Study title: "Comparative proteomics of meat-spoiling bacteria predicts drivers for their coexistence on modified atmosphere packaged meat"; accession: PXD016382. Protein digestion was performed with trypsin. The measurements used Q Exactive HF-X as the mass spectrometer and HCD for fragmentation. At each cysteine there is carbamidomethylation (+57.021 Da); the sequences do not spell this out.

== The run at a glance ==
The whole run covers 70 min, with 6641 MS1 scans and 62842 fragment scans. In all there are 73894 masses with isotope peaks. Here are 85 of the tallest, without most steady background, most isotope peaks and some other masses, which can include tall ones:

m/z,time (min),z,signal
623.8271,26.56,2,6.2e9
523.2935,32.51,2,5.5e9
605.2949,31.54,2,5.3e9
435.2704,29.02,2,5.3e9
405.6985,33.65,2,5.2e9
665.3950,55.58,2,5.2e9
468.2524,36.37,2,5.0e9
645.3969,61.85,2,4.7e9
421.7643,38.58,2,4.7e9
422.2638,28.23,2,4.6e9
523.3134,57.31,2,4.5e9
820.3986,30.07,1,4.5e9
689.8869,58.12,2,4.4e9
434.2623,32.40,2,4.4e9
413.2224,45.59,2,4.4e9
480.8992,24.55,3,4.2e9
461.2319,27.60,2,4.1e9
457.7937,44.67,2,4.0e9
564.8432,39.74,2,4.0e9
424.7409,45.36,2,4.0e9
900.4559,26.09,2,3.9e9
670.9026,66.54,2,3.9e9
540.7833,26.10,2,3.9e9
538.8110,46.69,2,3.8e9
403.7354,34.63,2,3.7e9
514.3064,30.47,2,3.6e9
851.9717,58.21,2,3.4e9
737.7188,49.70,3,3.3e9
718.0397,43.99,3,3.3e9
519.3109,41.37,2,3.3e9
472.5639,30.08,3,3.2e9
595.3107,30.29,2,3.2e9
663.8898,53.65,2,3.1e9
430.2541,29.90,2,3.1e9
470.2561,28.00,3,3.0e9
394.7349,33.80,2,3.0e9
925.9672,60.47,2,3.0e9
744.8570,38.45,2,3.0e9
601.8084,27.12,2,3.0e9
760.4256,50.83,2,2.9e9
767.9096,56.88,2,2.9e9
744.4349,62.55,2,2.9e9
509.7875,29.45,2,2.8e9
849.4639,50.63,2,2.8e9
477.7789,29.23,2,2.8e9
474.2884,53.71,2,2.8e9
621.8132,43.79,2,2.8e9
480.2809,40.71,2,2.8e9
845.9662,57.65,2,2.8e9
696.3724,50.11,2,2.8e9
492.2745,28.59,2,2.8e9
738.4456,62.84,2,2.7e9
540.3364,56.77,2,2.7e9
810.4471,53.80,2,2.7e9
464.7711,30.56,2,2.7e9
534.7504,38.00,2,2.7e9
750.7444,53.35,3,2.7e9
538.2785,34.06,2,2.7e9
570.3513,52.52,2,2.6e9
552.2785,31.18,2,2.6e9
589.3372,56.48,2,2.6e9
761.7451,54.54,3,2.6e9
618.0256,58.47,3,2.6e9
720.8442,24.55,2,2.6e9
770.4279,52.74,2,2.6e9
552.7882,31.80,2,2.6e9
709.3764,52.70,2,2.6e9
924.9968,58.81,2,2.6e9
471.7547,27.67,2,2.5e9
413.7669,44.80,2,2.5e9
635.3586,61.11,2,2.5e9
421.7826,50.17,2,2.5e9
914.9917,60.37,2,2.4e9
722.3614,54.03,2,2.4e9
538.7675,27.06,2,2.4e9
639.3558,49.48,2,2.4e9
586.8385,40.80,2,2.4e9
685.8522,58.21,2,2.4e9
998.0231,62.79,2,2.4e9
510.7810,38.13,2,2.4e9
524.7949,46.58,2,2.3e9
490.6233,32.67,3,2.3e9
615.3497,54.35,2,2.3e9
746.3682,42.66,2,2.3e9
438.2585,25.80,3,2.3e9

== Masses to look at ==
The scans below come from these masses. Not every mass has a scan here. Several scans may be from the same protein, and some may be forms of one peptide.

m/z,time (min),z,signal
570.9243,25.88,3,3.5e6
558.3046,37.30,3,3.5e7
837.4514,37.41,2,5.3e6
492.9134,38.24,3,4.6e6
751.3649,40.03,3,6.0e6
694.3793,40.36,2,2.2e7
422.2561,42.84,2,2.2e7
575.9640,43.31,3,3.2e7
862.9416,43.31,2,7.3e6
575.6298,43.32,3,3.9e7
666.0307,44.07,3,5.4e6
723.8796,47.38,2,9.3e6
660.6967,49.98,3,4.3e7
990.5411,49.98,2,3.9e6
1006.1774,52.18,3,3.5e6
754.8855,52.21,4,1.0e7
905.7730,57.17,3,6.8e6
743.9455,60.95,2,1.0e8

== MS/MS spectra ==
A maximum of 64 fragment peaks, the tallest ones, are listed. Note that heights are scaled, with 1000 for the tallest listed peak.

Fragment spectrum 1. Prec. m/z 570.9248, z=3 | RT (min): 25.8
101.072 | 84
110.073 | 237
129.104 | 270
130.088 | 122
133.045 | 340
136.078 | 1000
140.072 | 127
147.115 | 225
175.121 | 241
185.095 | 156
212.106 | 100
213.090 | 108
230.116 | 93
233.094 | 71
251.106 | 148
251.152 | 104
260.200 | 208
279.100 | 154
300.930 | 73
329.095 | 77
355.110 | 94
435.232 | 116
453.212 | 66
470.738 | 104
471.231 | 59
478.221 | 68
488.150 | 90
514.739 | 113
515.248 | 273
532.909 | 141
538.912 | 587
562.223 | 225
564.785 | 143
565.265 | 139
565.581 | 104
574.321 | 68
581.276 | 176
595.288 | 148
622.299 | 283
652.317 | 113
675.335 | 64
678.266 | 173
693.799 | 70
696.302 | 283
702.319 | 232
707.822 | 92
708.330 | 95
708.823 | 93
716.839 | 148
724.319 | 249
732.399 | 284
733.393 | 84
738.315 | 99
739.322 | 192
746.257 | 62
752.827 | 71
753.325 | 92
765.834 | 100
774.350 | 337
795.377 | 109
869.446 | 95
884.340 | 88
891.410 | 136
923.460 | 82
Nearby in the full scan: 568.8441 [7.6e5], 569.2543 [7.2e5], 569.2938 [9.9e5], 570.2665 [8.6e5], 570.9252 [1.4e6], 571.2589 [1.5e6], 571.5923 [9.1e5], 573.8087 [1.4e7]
Peak labels: 136.08 (immonium Y), 774.35 (y12++), 696.30 (y5), 175.12 (y1), 110.07 (immonium H), 702.32 (b11-H2O++), 581.28 (y4), 279.10 (b2), 716.84 (y11++), 251.11 (a2), 595.29 (y9++), 652.32 (y10++), 795.38 (y6), 765.83 (y12-NH3++), 708.33 (y11-NH3++), 707.82 (y11-H2O++), 101.07 (immonium Q), 923.46 (y7), 453.21 (y3)
Candidate peptides: {"YDENHEKVDQYDR": "99%"}

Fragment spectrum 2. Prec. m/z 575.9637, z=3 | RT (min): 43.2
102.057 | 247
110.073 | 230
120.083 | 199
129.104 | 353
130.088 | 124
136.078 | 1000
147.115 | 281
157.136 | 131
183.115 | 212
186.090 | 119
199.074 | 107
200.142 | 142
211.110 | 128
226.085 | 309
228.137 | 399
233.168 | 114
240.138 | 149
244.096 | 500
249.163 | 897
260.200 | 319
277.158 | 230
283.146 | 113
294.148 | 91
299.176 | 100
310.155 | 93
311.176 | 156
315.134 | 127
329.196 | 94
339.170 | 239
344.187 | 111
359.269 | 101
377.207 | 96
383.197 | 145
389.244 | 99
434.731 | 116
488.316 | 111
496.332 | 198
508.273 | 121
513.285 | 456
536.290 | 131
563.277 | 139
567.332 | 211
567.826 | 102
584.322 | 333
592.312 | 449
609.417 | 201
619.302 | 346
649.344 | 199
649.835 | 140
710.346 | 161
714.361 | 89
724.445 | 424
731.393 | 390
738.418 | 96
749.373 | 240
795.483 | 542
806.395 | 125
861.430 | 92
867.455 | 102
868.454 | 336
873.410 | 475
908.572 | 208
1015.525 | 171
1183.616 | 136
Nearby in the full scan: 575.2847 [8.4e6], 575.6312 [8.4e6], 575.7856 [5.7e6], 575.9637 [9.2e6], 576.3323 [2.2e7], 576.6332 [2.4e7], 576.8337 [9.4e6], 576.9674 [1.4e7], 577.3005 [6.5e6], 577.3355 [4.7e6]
Peak labels: 513.29 (y5), 592.31 (y11++), 228.14 (b2), 731.39 (y7), 868.45 (y8), 584.32 (y6), 102.06 (immonium E), 749.37 (y14++), 339.17 (int(PSPG)), 110.07 (immonium H), 120.08 (immonium F), 1015.53 (y9), 200.14 (a2), 1183.62 (y11), 211.11 (b2-NH3), 315.13 (int(NAE)), 806.40 (y15++), 434.73 (y8++), 283.15 (int(NPA)), 299.18 (b3), 329.20 (y3), 714.36 (y7-NH3)
Candidate peptides: {"INAENPAFHFAPSPGR as its M+1 isotope": "99%"}

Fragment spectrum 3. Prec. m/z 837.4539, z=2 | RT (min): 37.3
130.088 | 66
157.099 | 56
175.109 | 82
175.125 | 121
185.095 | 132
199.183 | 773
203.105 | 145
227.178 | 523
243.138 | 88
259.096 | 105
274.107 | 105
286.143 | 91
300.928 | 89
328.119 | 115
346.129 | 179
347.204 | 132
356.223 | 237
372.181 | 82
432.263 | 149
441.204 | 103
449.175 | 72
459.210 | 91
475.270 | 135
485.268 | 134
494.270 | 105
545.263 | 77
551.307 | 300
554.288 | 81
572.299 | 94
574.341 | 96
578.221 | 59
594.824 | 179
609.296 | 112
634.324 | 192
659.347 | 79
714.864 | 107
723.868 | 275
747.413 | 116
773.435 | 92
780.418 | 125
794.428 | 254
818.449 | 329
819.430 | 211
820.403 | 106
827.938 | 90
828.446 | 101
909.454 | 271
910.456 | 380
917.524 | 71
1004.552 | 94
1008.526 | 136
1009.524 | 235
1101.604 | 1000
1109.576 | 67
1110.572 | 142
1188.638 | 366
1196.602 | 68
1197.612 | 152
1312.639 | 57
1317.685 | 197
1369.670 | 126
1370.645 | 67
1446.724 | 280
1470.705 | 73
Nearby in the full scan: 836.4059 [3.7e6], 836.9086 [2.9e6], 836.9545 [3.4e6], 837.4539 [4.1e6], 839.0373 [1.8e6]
Peak labels: 1101.60 (y10), 199.18 (a2), 227.18 (b2), 1188.64 (y11), 818.45 (y7), 551.31 (y10++), 1446.72 (y13), 723.87 (y13++), 356.22 (b3), 1317.69 (y12), 634.32 (y5), 594.82 (y11++), 346.13 (int(EES)), 432.26 (y3), 485.27 (b4), 185.10 (int(SP)), 780.42 (y14++), 747.41 (y6), 328.12 (int(EES-H2O)), 714.86 (y13-H2O++), 259.10 (int(EE)), 494.27 (y9-NH3++), 828.45 (parent-NH3++), 572.30 (b5), 1004.55 (y9), 243.14 (int(IE)), 372.18 (int(IEE)), 554.29 (b5-H2O), 659.35 (y12++), 917.52 (y8), 157.10 (int(SP-CO))
Candidate peptides: {"IIEESPSVAISDKER as its M+1 isotope": "99%"}

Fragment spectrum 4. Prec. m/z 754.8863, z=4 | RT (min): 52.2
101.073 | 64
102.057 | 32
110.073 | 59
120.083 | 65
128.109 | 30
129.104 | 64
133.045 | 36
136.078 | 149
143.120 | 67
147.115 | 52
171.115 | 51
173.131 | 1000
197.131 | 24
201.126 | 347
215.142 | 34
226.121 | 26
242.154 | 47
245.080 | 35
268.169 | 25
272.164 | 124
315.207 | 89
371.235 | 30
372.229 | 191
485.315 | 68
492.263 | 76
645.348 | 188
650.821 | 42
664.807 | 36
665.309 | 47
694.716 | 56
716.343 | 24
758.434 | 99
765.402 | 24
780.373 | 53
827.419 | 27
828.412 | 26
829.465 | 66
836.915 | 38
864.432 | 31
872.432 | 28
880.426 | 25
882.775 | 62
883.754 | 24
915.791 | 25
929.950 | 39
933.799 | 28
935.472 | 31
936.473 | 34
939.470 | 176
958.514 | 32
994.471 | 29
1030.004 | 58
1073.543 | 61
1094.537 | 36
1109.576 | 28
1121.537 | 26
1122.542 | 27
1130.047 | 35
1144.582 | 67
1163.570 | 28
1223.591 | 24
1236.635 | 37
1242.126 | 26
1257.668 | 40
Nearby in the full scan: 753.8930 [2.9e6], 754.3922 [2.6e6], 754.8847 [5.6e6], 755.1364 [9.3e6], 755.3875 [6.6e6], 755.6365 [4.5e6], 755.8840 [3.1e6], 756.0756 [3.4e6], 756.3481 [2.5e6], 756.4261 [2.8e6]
Peak labels: 173.13 (a2), 201.13 (b2), 372.23 (y4), 645.35 (y6), 939.47 (y26+++), 136.08 (immonium Y), 272.16 (b3), 758.43 (y7), 315.21 (y3), 485.32 (y5), 143.12 (int(VA-CO)), 1144.58 (y11), 829.47 (y8), 101.07 (immonium Q), 129.10 (y1-H2O), 882.78 (y24+++), 1073.54 (y10), 110.07 (immonium H), 1030.00 (b19++), 147.12 (y1), 171.12 (int(VA)), 242.15 (int(QL)), 1257.67 (y12), 133.05 (immonium C(cam)), 1094.54 (b20++), 1130.05 (b21++), 245.08 (int(DE)), 958.51 (y9), 102.06 (immonium E), 371.24 (b4), 933.80 (b26+++), 827.42 (y15++), 226.12 (int(GPA)), 828.41 (y23+++), 1121.54 (b21-NH3++), 1242.13 (y23++), 268.17 (int(IGP)), 915.79 (y25+++), 880.43 (b16++)
Candidate peptides: {"TVAVYSEADKDALHMQLADEAICIGPAK": "99%"}

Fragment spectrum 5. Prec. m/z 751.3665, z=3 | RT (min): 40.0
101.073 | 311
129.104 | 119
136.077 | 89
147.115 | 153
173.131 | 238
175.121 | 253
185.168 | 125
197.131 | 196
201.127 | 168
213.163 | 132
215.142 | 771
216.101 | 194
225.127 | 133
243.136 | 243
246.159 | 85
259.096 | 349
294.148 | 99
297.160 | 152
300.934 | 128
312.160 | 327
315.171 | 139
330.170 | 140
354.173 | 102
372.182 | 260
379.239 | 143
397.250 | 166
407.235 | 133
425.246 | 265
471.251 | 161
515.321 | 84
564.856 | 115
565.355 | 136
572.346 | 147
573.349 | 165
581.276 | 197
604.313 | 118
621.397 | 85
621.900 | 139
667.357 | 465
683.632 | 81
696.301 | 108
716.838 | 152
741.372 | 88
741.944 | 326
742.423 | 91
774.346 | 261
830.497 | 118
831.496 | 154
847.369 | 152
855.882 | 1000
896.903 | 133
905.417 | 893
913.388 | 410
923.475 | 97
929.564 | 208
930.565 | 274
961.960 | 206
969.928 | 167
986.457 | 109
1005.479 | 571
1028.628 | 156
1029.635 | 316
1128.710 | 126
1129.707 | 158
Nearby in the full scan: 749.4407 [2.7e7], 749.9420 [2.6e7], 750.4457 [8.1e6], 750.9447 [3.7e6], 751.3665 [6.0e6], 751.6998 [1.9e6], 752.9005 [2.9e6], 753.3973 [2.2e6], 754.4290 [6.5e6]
Relative to scan 1, the neutral mass is about 541.33 Da heavier. The peaks in common include scan 1's y1, y4, y5, y7, y11++ and y12++.
Peak labels: 855.88 (y13++), 905.42 (y14++), 215.14 (a2), 1005.48 (y16++), 312.16 (b3-H2O), 101.07 (immonium Q), 425.25 (b4-H2O), 774.35 (y12++), 175.12 (y1), 243.14 (b2), 173.13 (int(LS-CO)), 961.96 (y15++), 581.28 (y4), 201.13 (int(LS)), 847.37 (y13-NH3++), 716.84 (y11++), 330.17 (b3), 225.13 (b2-H2O), 896.90 (y14-NH3++), 213.16 (int(IV)), 185.17 (int(IV-CO)), 696.30 (y5), 923.48 (y7), 136.08 (immonium Y)
Candidate peptides: {"ELSIVYDENHEKVDQYDR": "99%"}

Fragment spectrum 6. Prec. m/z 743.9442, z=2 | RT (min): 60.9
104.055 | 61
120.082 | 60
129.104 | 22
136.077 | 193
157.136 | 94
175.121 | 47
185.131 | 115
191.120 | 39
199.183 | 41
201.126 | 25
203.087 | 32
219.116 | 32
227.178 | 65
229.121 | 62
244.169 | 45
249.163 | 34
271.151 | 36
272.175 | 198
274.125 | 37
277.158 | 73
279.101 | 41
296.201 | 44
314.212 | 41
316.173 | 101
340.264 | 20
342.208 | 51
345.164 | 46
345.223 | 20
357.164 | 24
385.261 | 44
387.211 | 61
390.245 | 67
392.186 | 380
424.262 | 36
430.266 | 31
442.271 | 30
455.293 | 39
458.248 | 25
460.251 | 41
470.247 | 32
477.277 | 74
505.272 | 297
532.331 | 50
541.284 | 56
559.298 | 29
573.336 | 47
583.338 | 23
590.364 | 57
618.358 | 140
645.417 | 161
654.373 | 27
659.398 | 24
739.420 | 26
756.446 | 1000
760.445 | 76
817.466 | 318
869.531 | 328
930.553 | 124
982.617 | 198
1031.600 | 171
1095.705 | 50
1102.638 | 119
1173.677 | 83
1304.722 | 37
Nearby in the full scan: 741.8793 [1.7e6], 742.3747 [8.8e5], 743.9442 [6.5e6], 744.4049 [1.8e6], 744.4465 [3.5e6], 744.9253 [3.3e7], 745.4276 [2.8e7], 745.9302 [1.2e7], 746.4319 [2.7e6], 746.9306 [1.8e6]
Peak labels: 756.45 (y8), 392.19 (b3), 869.53 (y9), 505.27 (b4), 982.62 (y10), 136.08 (immonium Y), 618.36 (b5), 477.28 (a4), 277.16 (int(YL)), 390.25 (int(YLL)), 227.18 (int(LL)), 229.12 (b2), 590.36 (a5), 1095.71 (y11), 175.12 (y1), 199.18 (int(LL-CO)), 279.10 (int(DY)), 249.16 (int(YL-CO)), 739.42 (y8-NH3), 201.13 (a2), 659.40 (y7), 340.26 (int(LLL))
Candidate peptides: {"IDYLLLPSGGLGLR": "99%"}

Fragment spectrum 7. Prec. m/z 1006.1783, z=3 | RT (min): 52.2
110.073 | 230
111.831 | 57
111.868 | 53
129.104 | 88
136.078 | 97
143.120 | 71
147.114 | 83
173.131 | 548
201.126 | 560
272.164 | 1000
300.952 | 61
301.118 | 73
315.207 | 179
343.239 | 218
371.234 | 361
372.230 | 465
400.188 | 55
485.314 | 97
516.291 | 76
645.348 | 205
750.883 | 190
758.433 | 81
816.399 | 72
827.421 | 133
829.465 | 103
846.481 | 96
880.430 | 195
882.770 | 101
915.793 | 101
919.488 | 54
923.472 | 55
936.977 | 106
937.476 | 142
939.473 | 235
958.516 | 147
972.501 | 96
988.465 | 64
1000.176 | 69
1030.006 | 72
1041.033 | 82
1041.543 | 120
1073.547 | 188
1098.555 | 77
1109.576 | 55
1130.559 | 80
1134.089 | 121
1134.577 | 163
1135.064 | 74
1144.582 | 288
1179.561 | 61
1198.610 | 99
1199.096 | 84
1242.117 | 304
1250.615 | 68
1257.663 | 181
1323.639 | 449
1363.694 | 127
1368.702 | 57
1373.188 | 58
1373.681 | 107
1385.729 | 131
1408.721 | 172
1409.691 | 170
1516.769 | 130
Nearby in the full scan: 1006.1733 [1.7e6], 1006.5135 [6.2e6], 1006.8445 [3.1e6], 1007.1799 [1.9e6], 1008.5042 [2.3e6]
The same neutral mass as scan 4, at another charge and at about the same time. Recurring here: scan 4's y9, y10, y11, y12, y15++, y23++, y25+++ and y26+++.
Peak labels: 272.16 (b3), 201.13 (b2), 173.13 (a2), 372.23 (y4), 1323.64 (y24++), 371.23 (b4), 1242.12 (y23++), 1144.58 (y11), 939.47 (y26+++), 110.07 (immonium H), 343.24 (a4), 645.35 (y6), 880.43 (b16++), 750.88 (b14++), 1073.55 (y10), 1257.66 (y12), 315.21 (y3), 958.52 (y9), 937.48 (b17++ iso1), 827.42 (y15++), 1385.73 (y13), 1516.77 (y14), 1363.69 (b13), 1134.09 (y21++), 1041.54 (y19++ iso1), 1373.68 (y25++ iso1), 936.98 (b17++), 829.47 (y8), 915.79 (y25+++), 1198.61 (y22++), 485.31 (y5), 136.08 (immonium Y), 972.50 (b18++), 129.10 (y1-H2O), 147.11 (y1), 1041.03 (y19++), 758.43 (y7), 1098.56 (y20++), 516.29 (b5-H2O), 1030.01 (b19++), 816.40 (b15++), 1000.18 (parent-H2O+++), 1250.62 (b12), 1179.56 (b11), 1373.19 (y25++), 1368.70 (y13-NH3), 919.49 (y17++)
Candidate peptides: {"TVAVYSEADKDALHMQLADEAICIGPAK": "99%"}

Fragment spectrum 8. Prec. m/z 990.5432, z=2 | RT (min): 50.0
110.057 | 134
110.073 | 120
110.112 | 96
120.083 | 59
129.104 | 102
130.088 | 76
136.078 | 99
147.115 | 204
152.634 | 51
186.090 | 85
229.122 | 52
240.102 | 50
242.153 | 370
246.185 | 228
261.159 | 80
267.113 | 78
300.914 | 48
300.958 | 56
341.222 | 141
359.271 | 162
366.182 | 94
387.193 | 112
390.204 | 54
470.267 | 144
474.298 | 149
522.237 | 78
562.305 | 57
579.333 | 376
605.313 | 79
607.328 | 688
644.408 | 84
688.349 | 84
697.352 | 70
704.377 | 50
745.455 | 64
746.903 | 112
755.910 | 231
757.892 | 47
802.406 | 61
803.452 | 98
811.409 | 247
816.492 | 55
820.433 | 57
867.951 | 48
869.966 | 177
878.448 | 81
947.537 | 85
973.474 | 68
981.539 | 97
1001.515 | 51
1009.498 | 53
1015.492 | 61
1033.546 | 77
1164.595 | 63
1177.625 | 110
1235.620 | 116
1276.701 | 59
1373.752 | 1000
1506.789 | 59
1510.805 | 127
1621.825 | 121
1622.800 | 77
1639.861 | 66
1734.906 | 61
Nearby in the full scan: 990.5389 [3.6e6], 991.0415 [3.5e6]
Peak labels: 1373.75 (y13), 607.33 (b5), 579.33 (a5), 242.15 (b2), 811.41 (b15++), 755.91 (y14++), 246.19 (y2), 147.12 (y1), 869.97 (y16++), 359.27 (y3), 474.30 (y4), 470.27 (b4), 341.22 (b3), 1510.81 (y14), 1621.83 (b15), 110.07 (immonium H), 1235.62 (b11), 746.90 (y14-H2O++), 387.19 (int(TGID)), 1177.63 (y11), 129.10 (y1-H2O), 803.45 (b7), 981.54 (parent-H2O++), 366.18 (int(VEH)), 947.54 (y9), 644.41 (y6), 688.35 (b13-H2O++), 267.11 (int(EH)), 1033.55 (b9), 130.09 (y1-NH3), 697.35 (b13++), 1639.86 (y15), 745.46 (y7), 1164.60 (b10), 1734.91 (b16), 802.41 (b15-H2O++), 1506.79 (b14), 1276.70 (y12), 820.43 (y15++), 816.49 (y8), 229.12 (int(VE)), 704.38 (b6), 867.95 (b16++)
Candidate peptides: {"IQVEHPVTEMATGIDIVK": "99%"}

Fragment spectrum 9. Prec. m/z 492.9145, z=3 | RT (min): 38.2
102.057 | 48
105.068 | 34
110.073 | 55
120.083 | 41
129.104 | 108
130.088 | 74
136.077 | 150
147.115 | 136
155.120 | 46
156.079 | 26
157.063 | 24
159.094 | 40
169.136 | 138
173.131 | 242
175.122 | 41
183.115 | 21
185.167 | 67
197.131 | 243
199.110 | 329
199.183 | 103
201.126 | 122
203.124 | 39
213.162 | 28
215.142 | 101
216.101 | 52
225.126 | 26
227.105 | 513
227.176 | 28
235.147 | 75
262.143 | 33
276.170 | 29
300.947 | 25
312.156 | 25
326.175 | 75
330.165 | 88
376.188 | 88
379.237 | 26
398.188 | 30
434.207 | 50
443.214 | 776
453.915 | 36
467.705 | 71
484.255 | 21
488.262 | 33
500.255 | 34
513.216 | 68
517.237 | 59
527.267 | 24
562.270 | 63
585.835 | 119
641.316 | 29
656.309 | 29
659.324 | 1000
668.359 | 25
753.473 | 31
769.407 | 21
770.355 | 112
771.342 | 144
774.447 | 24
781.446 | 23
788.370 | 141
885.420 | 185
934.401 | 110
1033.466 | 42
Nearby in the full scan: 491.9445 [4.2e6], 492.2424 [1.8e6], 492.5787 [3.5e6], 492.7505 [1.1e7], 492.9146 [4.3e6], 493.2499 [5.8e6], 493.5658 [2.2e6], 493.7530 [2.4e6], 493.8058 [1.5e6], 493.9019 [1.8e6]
Peak labels: 136.08 (immonium Y), 771.34 (y6), 147.12 (y1), 934.40 (y7), 129.10 (y1-H2O), 215.14 (a2), 330.17 (b3), 130.09 (y1-NH3), 467.71 (y7++), 517.24 (y8++), 110.07 (immonium H), 102.06 (a1), 1033.47 (y8), 656.31 (y5), 225.13 (b2-H2O), 312.16 (b3-H2O), 527.27 (y4)
Candidate peptides: {"ELSIVYDENHEK as its M+1 isotope": "99%"}

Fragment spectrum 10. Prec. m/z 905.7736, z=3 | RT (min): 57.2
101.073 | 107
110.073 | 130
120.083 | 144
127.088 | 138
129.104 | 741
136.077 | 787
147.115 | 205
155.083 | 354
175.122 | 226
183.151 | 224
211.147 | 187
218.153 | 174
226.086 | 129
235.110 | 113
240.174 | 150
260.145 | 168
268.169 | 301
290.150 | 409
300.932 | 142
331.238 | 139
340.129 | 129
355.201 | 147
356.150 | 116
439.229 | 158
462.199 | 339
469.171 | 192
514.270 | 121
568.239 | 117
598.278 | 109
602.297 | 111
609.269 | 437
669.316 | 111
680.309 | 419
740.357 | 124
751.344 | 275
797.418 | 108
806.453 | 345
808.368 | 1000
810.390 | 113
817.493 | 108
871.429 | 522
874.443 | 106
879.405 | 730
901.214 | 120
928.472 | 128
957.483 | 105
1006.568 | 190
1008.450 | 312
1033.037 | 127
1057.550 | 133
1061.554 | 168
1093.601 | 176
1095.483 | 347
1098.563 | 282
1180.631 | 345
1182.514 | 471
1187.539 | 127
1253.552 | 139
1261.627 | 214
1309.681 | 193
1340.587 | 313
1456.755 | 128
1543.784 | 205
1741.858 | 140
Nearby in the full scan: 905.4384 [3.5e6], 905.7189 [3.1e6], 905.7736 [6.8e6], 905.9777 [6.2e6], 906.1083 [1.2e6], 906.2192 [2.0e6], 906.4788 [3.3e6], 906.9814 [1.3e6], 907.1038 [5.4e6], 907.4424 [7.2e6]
Peak labels: 808.37 (y8), 136.08 (immonium Y), 879.41 (y9), 1182.51 (y12), 609.27 (y5), 680.31 (y6), 290.15 (y2), 1095.48 (y11), 462.20 (y4), 1340.59 (y14), 1008.45 (y10), 1098.56 (b10), 751.34 (y7), 175.12 (y1), 1261.63 (b11), 260.15 (int(MK)), 355.20 (int(KPE)), 120.08 (immonium F), 1253.55 (y13), 514.27 (b9++), 356.15 (int(PEE)), 235.11 (int(AY)), 669.32 (int(PEELEA)), 598.28 (int(PEELE))
Candidate peptides: {"VMKPEELEAAYLSASSEAGAAFGDDR as its M+1 isotope": "99%"}

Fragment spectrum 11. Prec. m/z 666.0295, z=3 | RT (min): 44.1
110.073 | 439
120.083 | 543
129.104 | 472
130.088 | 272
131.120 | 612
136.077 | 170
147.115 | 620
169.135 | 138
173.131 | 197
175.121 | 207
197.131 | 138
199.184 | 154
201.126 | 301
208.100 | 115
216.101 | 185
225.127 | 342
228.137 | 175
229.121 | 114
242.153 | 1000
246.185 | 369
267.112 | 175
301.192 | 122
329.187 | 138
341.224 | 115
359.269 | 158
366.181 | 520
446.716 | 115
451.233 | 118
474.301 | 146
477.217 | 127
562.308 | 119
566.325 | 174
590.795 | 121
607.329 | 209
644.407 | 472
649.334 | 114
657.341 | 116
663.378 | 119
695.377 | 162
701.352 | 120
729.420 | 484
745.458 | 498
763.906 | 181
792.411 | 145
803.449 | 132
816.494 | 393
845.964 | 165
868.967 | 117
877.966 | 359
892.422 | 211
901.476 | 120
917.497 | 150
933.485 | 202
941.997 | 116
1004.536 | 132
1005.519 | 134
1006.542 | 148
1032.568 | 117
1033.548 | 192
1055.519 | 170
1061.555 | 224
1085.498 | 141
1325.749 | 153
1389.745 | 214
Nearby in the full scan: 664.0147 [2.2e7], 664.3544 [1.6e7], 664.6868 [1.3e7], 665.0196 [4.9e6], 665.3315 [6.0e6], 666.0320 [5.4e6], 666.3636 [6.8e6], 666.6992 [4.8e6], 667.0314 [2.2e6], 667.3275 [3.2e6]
Compared with scan 8, the neutral mass is about 15.99 Da heavier. The peaks in common include scan 8's b9, y1, y2, y3, y4, y6, y7 and y8. Shifted by that mass, divided by the ion's charge: that scan's y13 to 1389.75, y14++ to 763.91, y16++ to 877.97.
Peak labels: 242.15 (b2), 147.12 (y1), 366.18 (int(VEH)), 745.46 (y7), 129.10 (y1-H2O), 644.41 (y6), 110.07 (immonium H), 816.49 (y8), 246.19 (y2), 877.97 (y16++), 225.13 (b2-NH3), 201.13 (int(VT)), 130.09 (y1-NH3), 1389.75 (y13), 607.33 (b5), 933.49 (y17-NH3++), 173.13 (int(VT-CO)), 1033.55 (b9), 763.91 (y14++), 228.14 (int(QV)), 267.11 (int(EH)), 845.96 (y16-CH4SO++), 695.38 (y13++), 359.27 (y3), 1325.75 (y13-CH4SO), 474.30 (y4), 197.13 (int(PV)), 169.14 (int(PV-CO)), 803.45 (b7), 590.80 (b10++), 663.38 (y13-CH4SO++), 868.97 (y16-H2O++), 942.00 (y17++), 341.22 (b3), 229.12 (int(VE))
Candidate peptides: {"IQVEHPVTEM[+15.9949]ATGIDIVK": "99%"}

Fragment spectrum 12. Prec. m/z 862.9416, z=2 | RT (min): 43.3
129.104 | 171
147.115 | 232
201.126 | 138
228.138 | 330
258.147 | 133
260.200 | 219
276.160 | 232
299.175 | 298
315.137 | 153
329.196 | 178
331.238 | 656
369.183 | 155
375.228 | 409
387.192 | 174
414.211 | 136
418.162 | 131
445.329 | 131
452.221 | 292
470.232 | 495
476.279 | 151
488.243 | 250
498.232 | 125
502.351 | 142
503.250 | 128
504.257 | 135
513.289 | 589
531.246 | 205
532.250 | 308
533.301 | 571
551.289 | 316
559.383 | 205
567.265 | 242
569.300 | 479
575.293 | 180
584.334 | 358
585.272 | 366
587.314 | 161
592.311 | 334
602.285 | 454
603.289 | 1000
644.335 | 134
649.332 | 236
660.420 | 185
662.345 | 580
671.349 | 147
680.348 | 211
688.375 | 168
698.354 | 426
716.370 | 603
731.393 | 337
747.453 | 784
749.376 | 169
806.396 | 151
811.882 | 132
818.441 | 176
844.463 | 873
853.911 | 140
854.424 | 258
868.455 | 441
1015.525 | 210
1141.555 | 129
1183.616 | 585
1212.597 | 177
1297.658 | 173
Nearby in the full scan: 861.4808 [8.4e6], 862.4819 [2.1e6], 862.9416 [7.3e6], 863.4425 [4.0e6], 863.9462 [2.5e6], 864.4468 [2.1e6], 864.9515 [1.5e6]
Peak labels: 513.29 (y5), 1183.62 (y11), 868.46 (y8), 731.39 (y7), 592.31 (y11++), 228.14 (b2), 299.18 (b3), 854.42 (parent-NH3++), 649.33 (y12++), 1015.53 (y9), 329.20 (y3), 1212.60 (b11), 1297.66 (y12), 749.38 (y14++), 315.14 (int(NAE)), 806.40 (y15++), 1141.56 (b10), 503.25 (int(AFHF))
Candidate peptides: {"INAENPAFHFAPSPGR": "99%"}

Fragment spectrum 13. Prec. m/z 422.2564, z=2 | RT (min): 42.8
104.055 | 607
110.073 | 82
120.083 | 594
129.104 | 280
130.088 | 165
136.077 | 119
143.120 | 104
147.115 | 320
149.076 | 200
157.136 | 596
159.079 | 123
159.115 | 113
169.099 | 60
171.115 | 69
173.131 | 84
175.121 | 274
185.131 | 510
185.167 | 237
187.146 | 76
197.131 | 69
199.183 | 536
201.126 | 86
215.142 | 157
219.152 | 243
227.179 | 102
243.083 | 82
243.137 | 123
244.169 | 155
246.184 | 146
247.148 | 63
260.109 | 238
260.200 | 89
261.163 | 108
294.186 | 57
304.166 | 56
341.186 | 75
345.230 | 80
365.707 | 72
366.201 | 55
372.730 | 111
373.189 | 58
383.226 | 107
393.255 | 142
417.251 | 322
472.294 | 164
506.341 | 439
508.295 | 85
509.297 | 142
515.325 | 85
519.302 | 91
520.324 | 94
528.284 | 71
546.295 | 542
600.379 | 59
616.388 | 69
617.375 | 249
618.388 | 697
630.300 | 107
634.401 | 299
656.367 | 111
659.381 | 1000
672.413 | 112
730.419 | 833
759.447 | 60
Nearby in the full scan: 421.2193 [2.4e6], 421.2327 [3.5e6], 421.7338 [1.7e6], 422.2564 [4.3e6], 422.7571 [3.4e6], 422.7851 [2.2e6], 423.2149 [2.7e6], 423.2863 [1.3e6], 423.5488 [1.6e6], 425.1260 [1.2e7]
Peak labels: 659.38 (y5), 730.42 (y6), 157.14 (a2), 546.30 (y4), 185.13 (b2), 417.25 (y3), 175.12 (y1), 528.28 (y4-H2O), 304.17 (y2)
Candidate peptides: {"IAIELER": "95%"}

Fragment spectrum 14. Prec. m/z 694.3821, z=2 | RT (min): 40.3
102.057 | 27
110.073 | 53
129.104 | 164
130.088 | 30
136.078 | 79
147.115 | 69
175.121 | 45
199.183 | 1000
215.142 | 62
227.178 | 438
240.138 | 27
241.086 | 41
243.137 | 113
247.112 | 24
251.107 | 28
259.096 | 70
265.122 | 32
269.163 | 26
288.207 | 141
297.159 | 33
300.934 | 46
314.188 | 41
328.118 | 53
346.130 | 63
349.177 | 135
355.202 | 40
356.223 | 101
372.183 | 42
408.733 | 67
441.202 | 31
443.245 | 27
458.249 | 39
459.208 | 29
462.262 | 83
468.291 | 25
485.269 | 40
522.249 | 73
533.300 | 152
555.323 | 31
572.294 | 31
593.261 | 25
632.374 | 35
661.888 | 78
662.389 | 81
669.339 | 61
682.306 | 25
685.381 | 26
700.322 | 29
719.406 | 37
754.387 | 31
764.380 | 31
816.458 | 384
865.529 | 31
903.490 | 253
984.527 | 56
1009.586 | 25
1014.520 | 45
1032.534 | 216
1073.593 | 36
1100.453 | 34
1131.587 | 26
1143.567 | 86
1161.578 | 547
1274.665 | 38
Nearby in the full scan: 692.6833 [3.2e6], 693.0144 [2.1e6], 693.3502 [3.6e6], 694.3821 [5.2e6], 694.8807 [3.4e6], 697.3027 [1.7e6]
Peak labels: 199.18 (a2), 1161.58 (y11), 227.18 (b2), 816.46 (y8), 903.49 (y9), 1032.53 (y10), 129.10 (y1-H2O), 533.30 (y5), 349.18 (y3), 243.14 (int(IE)), 356.22 (b3), 1143.57 (y11-H2O), 462.26 (y4), 259.10 (int(EE)), 147.12 (y1), 408.73 (y8++), 346.13 (int(EES)), 215.14 (int(IE-CO)), 328.12 (int(EES-H2O)), 1014.52 (y10-H2O), 372.18 (int(IEE)), 241.09 (int(EE-H2O)), 485.27 (b4), 355.20 (int(PSVA)), 1274.67 (y12), 719.41 (y7), 632.37 (y6), 555.32 (int(PSVAIS)), 130.09 (y1-NH3), 443.25 (y9-H2O++), 102.06 (immonium E), 685.38 (parent-H2O++), 468.29 (int(PSVAI))
Candidate peptides: {"IIEESPSVAISDK": "99%"}

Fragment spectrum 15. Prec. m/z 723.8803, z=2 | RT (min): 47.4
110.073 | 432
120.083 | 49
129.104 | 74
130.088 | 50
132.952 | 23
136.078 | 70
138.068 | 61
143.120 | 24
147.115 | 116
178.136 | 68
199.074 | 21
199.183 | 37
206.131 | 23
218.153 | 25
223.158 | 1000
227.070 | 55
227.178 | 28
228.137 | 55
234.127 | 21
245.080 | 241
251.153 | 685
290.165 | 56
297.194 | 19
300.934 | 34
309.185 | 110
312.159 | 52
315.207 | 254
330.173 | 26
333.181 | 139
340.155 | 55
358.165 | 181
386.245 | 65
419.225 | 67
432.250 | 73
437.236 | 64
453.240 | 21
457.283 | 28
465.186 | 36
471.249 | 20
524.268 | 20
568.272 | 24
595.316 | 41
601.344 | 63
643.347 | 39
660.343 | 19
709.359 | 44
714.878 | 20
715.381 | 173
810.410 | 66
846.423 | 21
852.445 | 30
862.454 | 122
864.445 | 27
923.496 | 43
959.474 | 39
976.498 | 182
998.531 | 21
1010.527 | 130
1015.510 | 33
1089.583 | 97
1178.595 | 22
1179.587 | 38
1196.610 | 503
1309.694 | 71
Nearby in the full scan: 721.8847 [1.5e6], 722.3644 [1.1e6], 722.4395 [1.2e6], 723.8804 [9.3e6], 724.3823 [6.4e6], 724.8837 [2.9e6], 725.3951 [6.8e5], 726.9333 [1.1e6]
Peak labels: 223.16 (a2), 251.15 (b2), 1196.61 (y10), 110.07 (immonium H), 333.18 (y3), 1010.53 (y9), 147.12 (y1), 129.10 (y1-H2O), 432.25 (y4), 1309.69 (y11), 136.08 (immonium Y), 419.23 (b3-H2O), 810.41 (y7), 437.24 (b3), 130.09 (y1-NH3), 709.36 (y6), 923.50 (y8), 595.32 (y5), 1179.59 (y10-NH3), 1015.51 (b8), 852.45 (b7), 1178.60 (y10-H2O), 524.27 (b4), 714.88 (parent-H2O++)
Candidate peptides: {"HIWSLTNYVGEK": "99%"}
Looks chimeric with: EDILNFNGSAAPAK (2+, m/z 723.87): 218.15 (y2), 245.08 (b2), 315.21 (y3), 358.17 (b3), 386.25 (y4), 457.28 (y5), 471.25 (b4), 715.38 (y8), 862.45 (y9), 976.50 (y10), 1089.58 (y11)

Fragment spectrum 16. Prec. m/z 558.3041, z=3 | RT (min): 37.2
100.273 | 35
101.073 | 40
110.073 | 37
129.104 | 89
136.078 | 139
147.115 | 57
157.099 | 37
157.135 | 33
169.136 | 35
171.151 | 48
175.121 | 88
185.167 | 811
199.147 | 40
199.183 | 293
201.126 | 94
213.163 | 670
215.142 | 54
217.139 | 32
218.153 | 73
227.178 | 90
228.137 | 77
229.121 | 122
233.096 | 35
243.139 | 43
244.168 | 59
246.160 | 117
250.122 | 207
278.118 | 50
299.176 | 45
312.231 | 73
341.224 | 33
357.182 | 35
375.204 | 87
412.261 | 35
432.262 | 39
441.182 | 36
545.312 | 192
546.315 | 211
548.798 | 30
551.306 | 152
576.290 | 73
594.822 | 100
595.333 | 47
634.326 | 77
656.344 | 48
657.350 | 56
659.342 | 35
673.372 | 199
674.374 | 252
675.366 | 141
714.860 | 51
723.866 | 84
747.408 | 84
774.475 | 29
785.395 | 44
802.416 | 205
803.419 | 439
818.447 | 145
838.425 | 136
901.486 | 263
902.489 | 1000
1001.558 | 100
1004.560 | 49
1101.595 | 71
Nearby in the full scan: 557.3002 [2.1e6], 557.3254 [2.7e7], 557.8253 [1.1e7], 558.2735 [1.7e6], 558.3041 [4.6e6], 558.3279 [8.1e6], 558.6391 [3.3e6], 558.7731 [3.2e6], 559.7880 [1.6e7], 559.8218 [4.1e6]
Compared with scan 14, the neutral mass is about 285.14 Da heavier. The peaks in common include that scan's b2. Moved by the same mass: that scan's y1 to 432.26 (y3 here), y3 to 634.33 (y5 here), y4 to 747.41 (y6 here), y5 to 818.45 (y7 here), y8 to 1101.60 (y10 here).
Peak labels: 199.18 (a2), 551.31 (y10++), 818.45 (y7), 594.82 (y11++), 227.18 (b2), 175.12 (y1), 723.87 (y13++), 747.41 (y6), 634.33 (y5), 1101.60 (y10), 714.86 (y13-H2O++), 432.26 (y3), 659.34 (y12++)
Candidate peptides: {"IIEESPSVAISDKER": "99%"}
Looks chimeric with: IVVEQGIEAR (2+, m/z 557.33): 213.16 (b2), 246.16 (y2), 312.23 (b3), 375.20 (y3), 545.31 (y5), 673.37 (y6), 802.42 (y7), 901.49 (y8)

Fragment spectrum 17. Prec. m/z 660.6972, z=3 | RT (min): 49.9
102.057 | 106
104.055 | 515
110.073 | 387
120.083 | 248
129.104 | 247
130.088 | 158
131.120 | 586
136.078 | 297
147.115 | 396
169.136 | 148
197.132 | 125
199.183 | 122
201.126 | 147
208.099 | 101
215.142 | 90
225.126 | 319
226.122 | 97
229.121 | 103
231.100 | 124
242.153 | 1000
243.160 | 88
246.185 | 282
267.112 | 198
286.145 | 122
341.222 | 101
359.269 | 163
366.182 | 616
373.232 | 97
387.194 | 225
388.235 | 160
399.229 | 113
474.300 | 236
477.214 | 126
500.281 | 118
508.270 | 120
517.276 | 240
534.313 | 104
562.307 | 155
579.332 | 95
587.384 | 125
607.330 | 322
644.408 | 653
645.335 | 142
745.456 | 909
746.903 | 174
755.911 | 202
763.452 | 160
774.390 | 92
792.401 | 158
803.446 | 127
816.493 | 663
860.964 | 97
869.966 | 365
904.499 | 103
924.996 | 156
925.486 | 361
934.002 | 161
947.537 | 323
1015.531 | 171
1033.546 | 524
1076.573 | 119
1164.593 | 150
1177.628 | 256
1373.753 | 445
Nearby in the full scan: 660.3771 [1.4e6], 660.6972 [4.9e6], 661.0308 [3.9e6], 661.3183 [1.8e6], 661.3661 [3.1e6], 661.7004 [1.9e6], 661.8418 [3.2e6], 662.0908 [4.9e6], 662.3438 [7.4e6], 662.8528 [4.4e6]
The same neutral mass as scan 8, at another charge and at about the same time. The peaks in common include scan 8's y6, y7, y8, y9, y11, y13, y14++ and y16++.
Peak labels: 242.15 (b2), 745.46 (y7), 816.49 (y8), 644.41 (y6), 366.18 (int(VEH)), 1033.55 (b9), 104.06 (immonium M), 1373.75 (y13), 147.12 (y1), 110.07 (immonium H), 869.97 (y16++), 925.49 (y17-NH3++), 947.54 (y9), 607.33 (b5), 225.13 (b2-NH3), 246.19 (y2), 1177.63 (y11), 129.10 (y1-H2O), 517.28 (b9++), 474.30 (y4), 387.19 (int(TGID)), 755.91 (y14++), 267.11 (int(EH)), 746.90 (y14-H2O++), 1015.53 (b9-H2O), 359.27 (y3), 934.00 (y17++), 130.09 (y1-NH3), 925.00 (y17-H2O++), 1164.59 (b10), 169.14 (int(PV-CO)), 201.13 (int(VT)), 803.45 (b7), 587.38 (y5), 197.13 (int(PV)), 231.10 (int(TE)), 286.15 (int(GID)), 508.27 (b9-H2O++), 1076.57 (y10), 399.23 (int(GIDI)), 102.06 (immonium E), 904.50 (b8), 229.12 (int(VE)), 341.22 (b3), 860.96 (y16-H2O++), 373.23 (y7++), 579.33 (a5)
Candidate peptides: {"IQVEHPVTEMATGIDIVK": "99%"}

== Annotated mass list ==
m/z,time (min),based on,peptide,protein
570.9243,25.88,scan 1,YDENHEKVDQYDR,Thermonuclease family protein (A0AAW9JSK3)
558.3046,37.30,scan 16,IIEESPSVAISDKER,Biotin carboxylase (A0AAW9JXJ6)
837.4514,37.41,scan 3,IIEESPSVAISDKER as its M+1 isotope,Biotin carboxylase (A0AAW9JXJ6)
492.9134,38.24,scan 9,ELSIVYDENHEK as its M+1 isotope,Thermonuclease family protein (A0AAW9JSK3)
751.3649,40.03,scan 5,ELSIVYDENHEKVDQYDR,Thermonuclease family protein (A0AAW9JSK3)
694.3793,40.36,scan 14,IIEESPSVAISDK,Biotin carboxylase (A0AAW9JXJ6)
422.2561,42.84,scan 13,IAIELER,Thermonuclease family protein (A0AAW9JSK3)
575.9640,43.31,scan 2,INAENPAFHFAPSPGR as its M+1 isotope,Biotin carboxylase (A0AAW9JXJ6)
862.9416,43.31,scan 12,INAENPAFHFAPSPGR,Biotin carboxylase (A0AAW9JXJ6)
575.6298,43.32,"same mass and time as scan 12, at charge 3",INAENPAFHFAPSPGR,Biotin carboxylase (A0AAW9JXJ6)
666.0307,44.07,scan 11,IQVEHPVTEM[+15.9949]ATGIDIVK,Biotin carboxylase (A0AAW9JXJ6)
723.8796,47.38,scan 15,HIWSLTNYVGEK,Thermonuclease family protein (A0AAW9JSK3)
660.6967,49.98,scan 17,IQVEHPVTEMATGIDIVK,Biotin carboxylase (A0AAW9JXJ6)
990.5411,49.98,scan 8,IQVEHPVTEMATGIDIVK,Biotin carboxylase (A0AAW9JXJ6)
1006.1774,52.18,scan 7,TVAVYSEADKDALHMQLADEAICIGPAK,Biotin carboxylase (A0AAW9JXJ6)
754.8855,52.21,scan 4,TVAVYSEADKDALHMQLADEAICIGPAK,Biotin carboxylase (A0AAW9JXJ6)
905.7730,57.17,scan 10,VMKPEELEAAYLSASSEAGAAFGDDR as its M+1 isotope,Biotin carboxylase (A0AAW9JXJ6)
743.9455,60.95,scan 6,IDYLLLPSGGLGLR,Biotin carboxylase (A0AAW9JXJ6)

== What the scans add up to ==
- Scans 1, 5, 9, 13 and 15: 5 peptides of Thermonuclease family protein (RAK27_07500, A0AAW9JSK3). These scans cover residues 40-46, 101-118 and 168-179 of its 185 residues.
- Scans 2, 3, 4, 6, 7, 8, 10, 11, 12, 14, 16 and 17: 7 peptides of Biotin carboxylase (RAK27_06110, A0AAW9JXJ6). These scans cover residues 28-55, 171-196, 238-252, 292-309 and 338-367 of its 454 residues.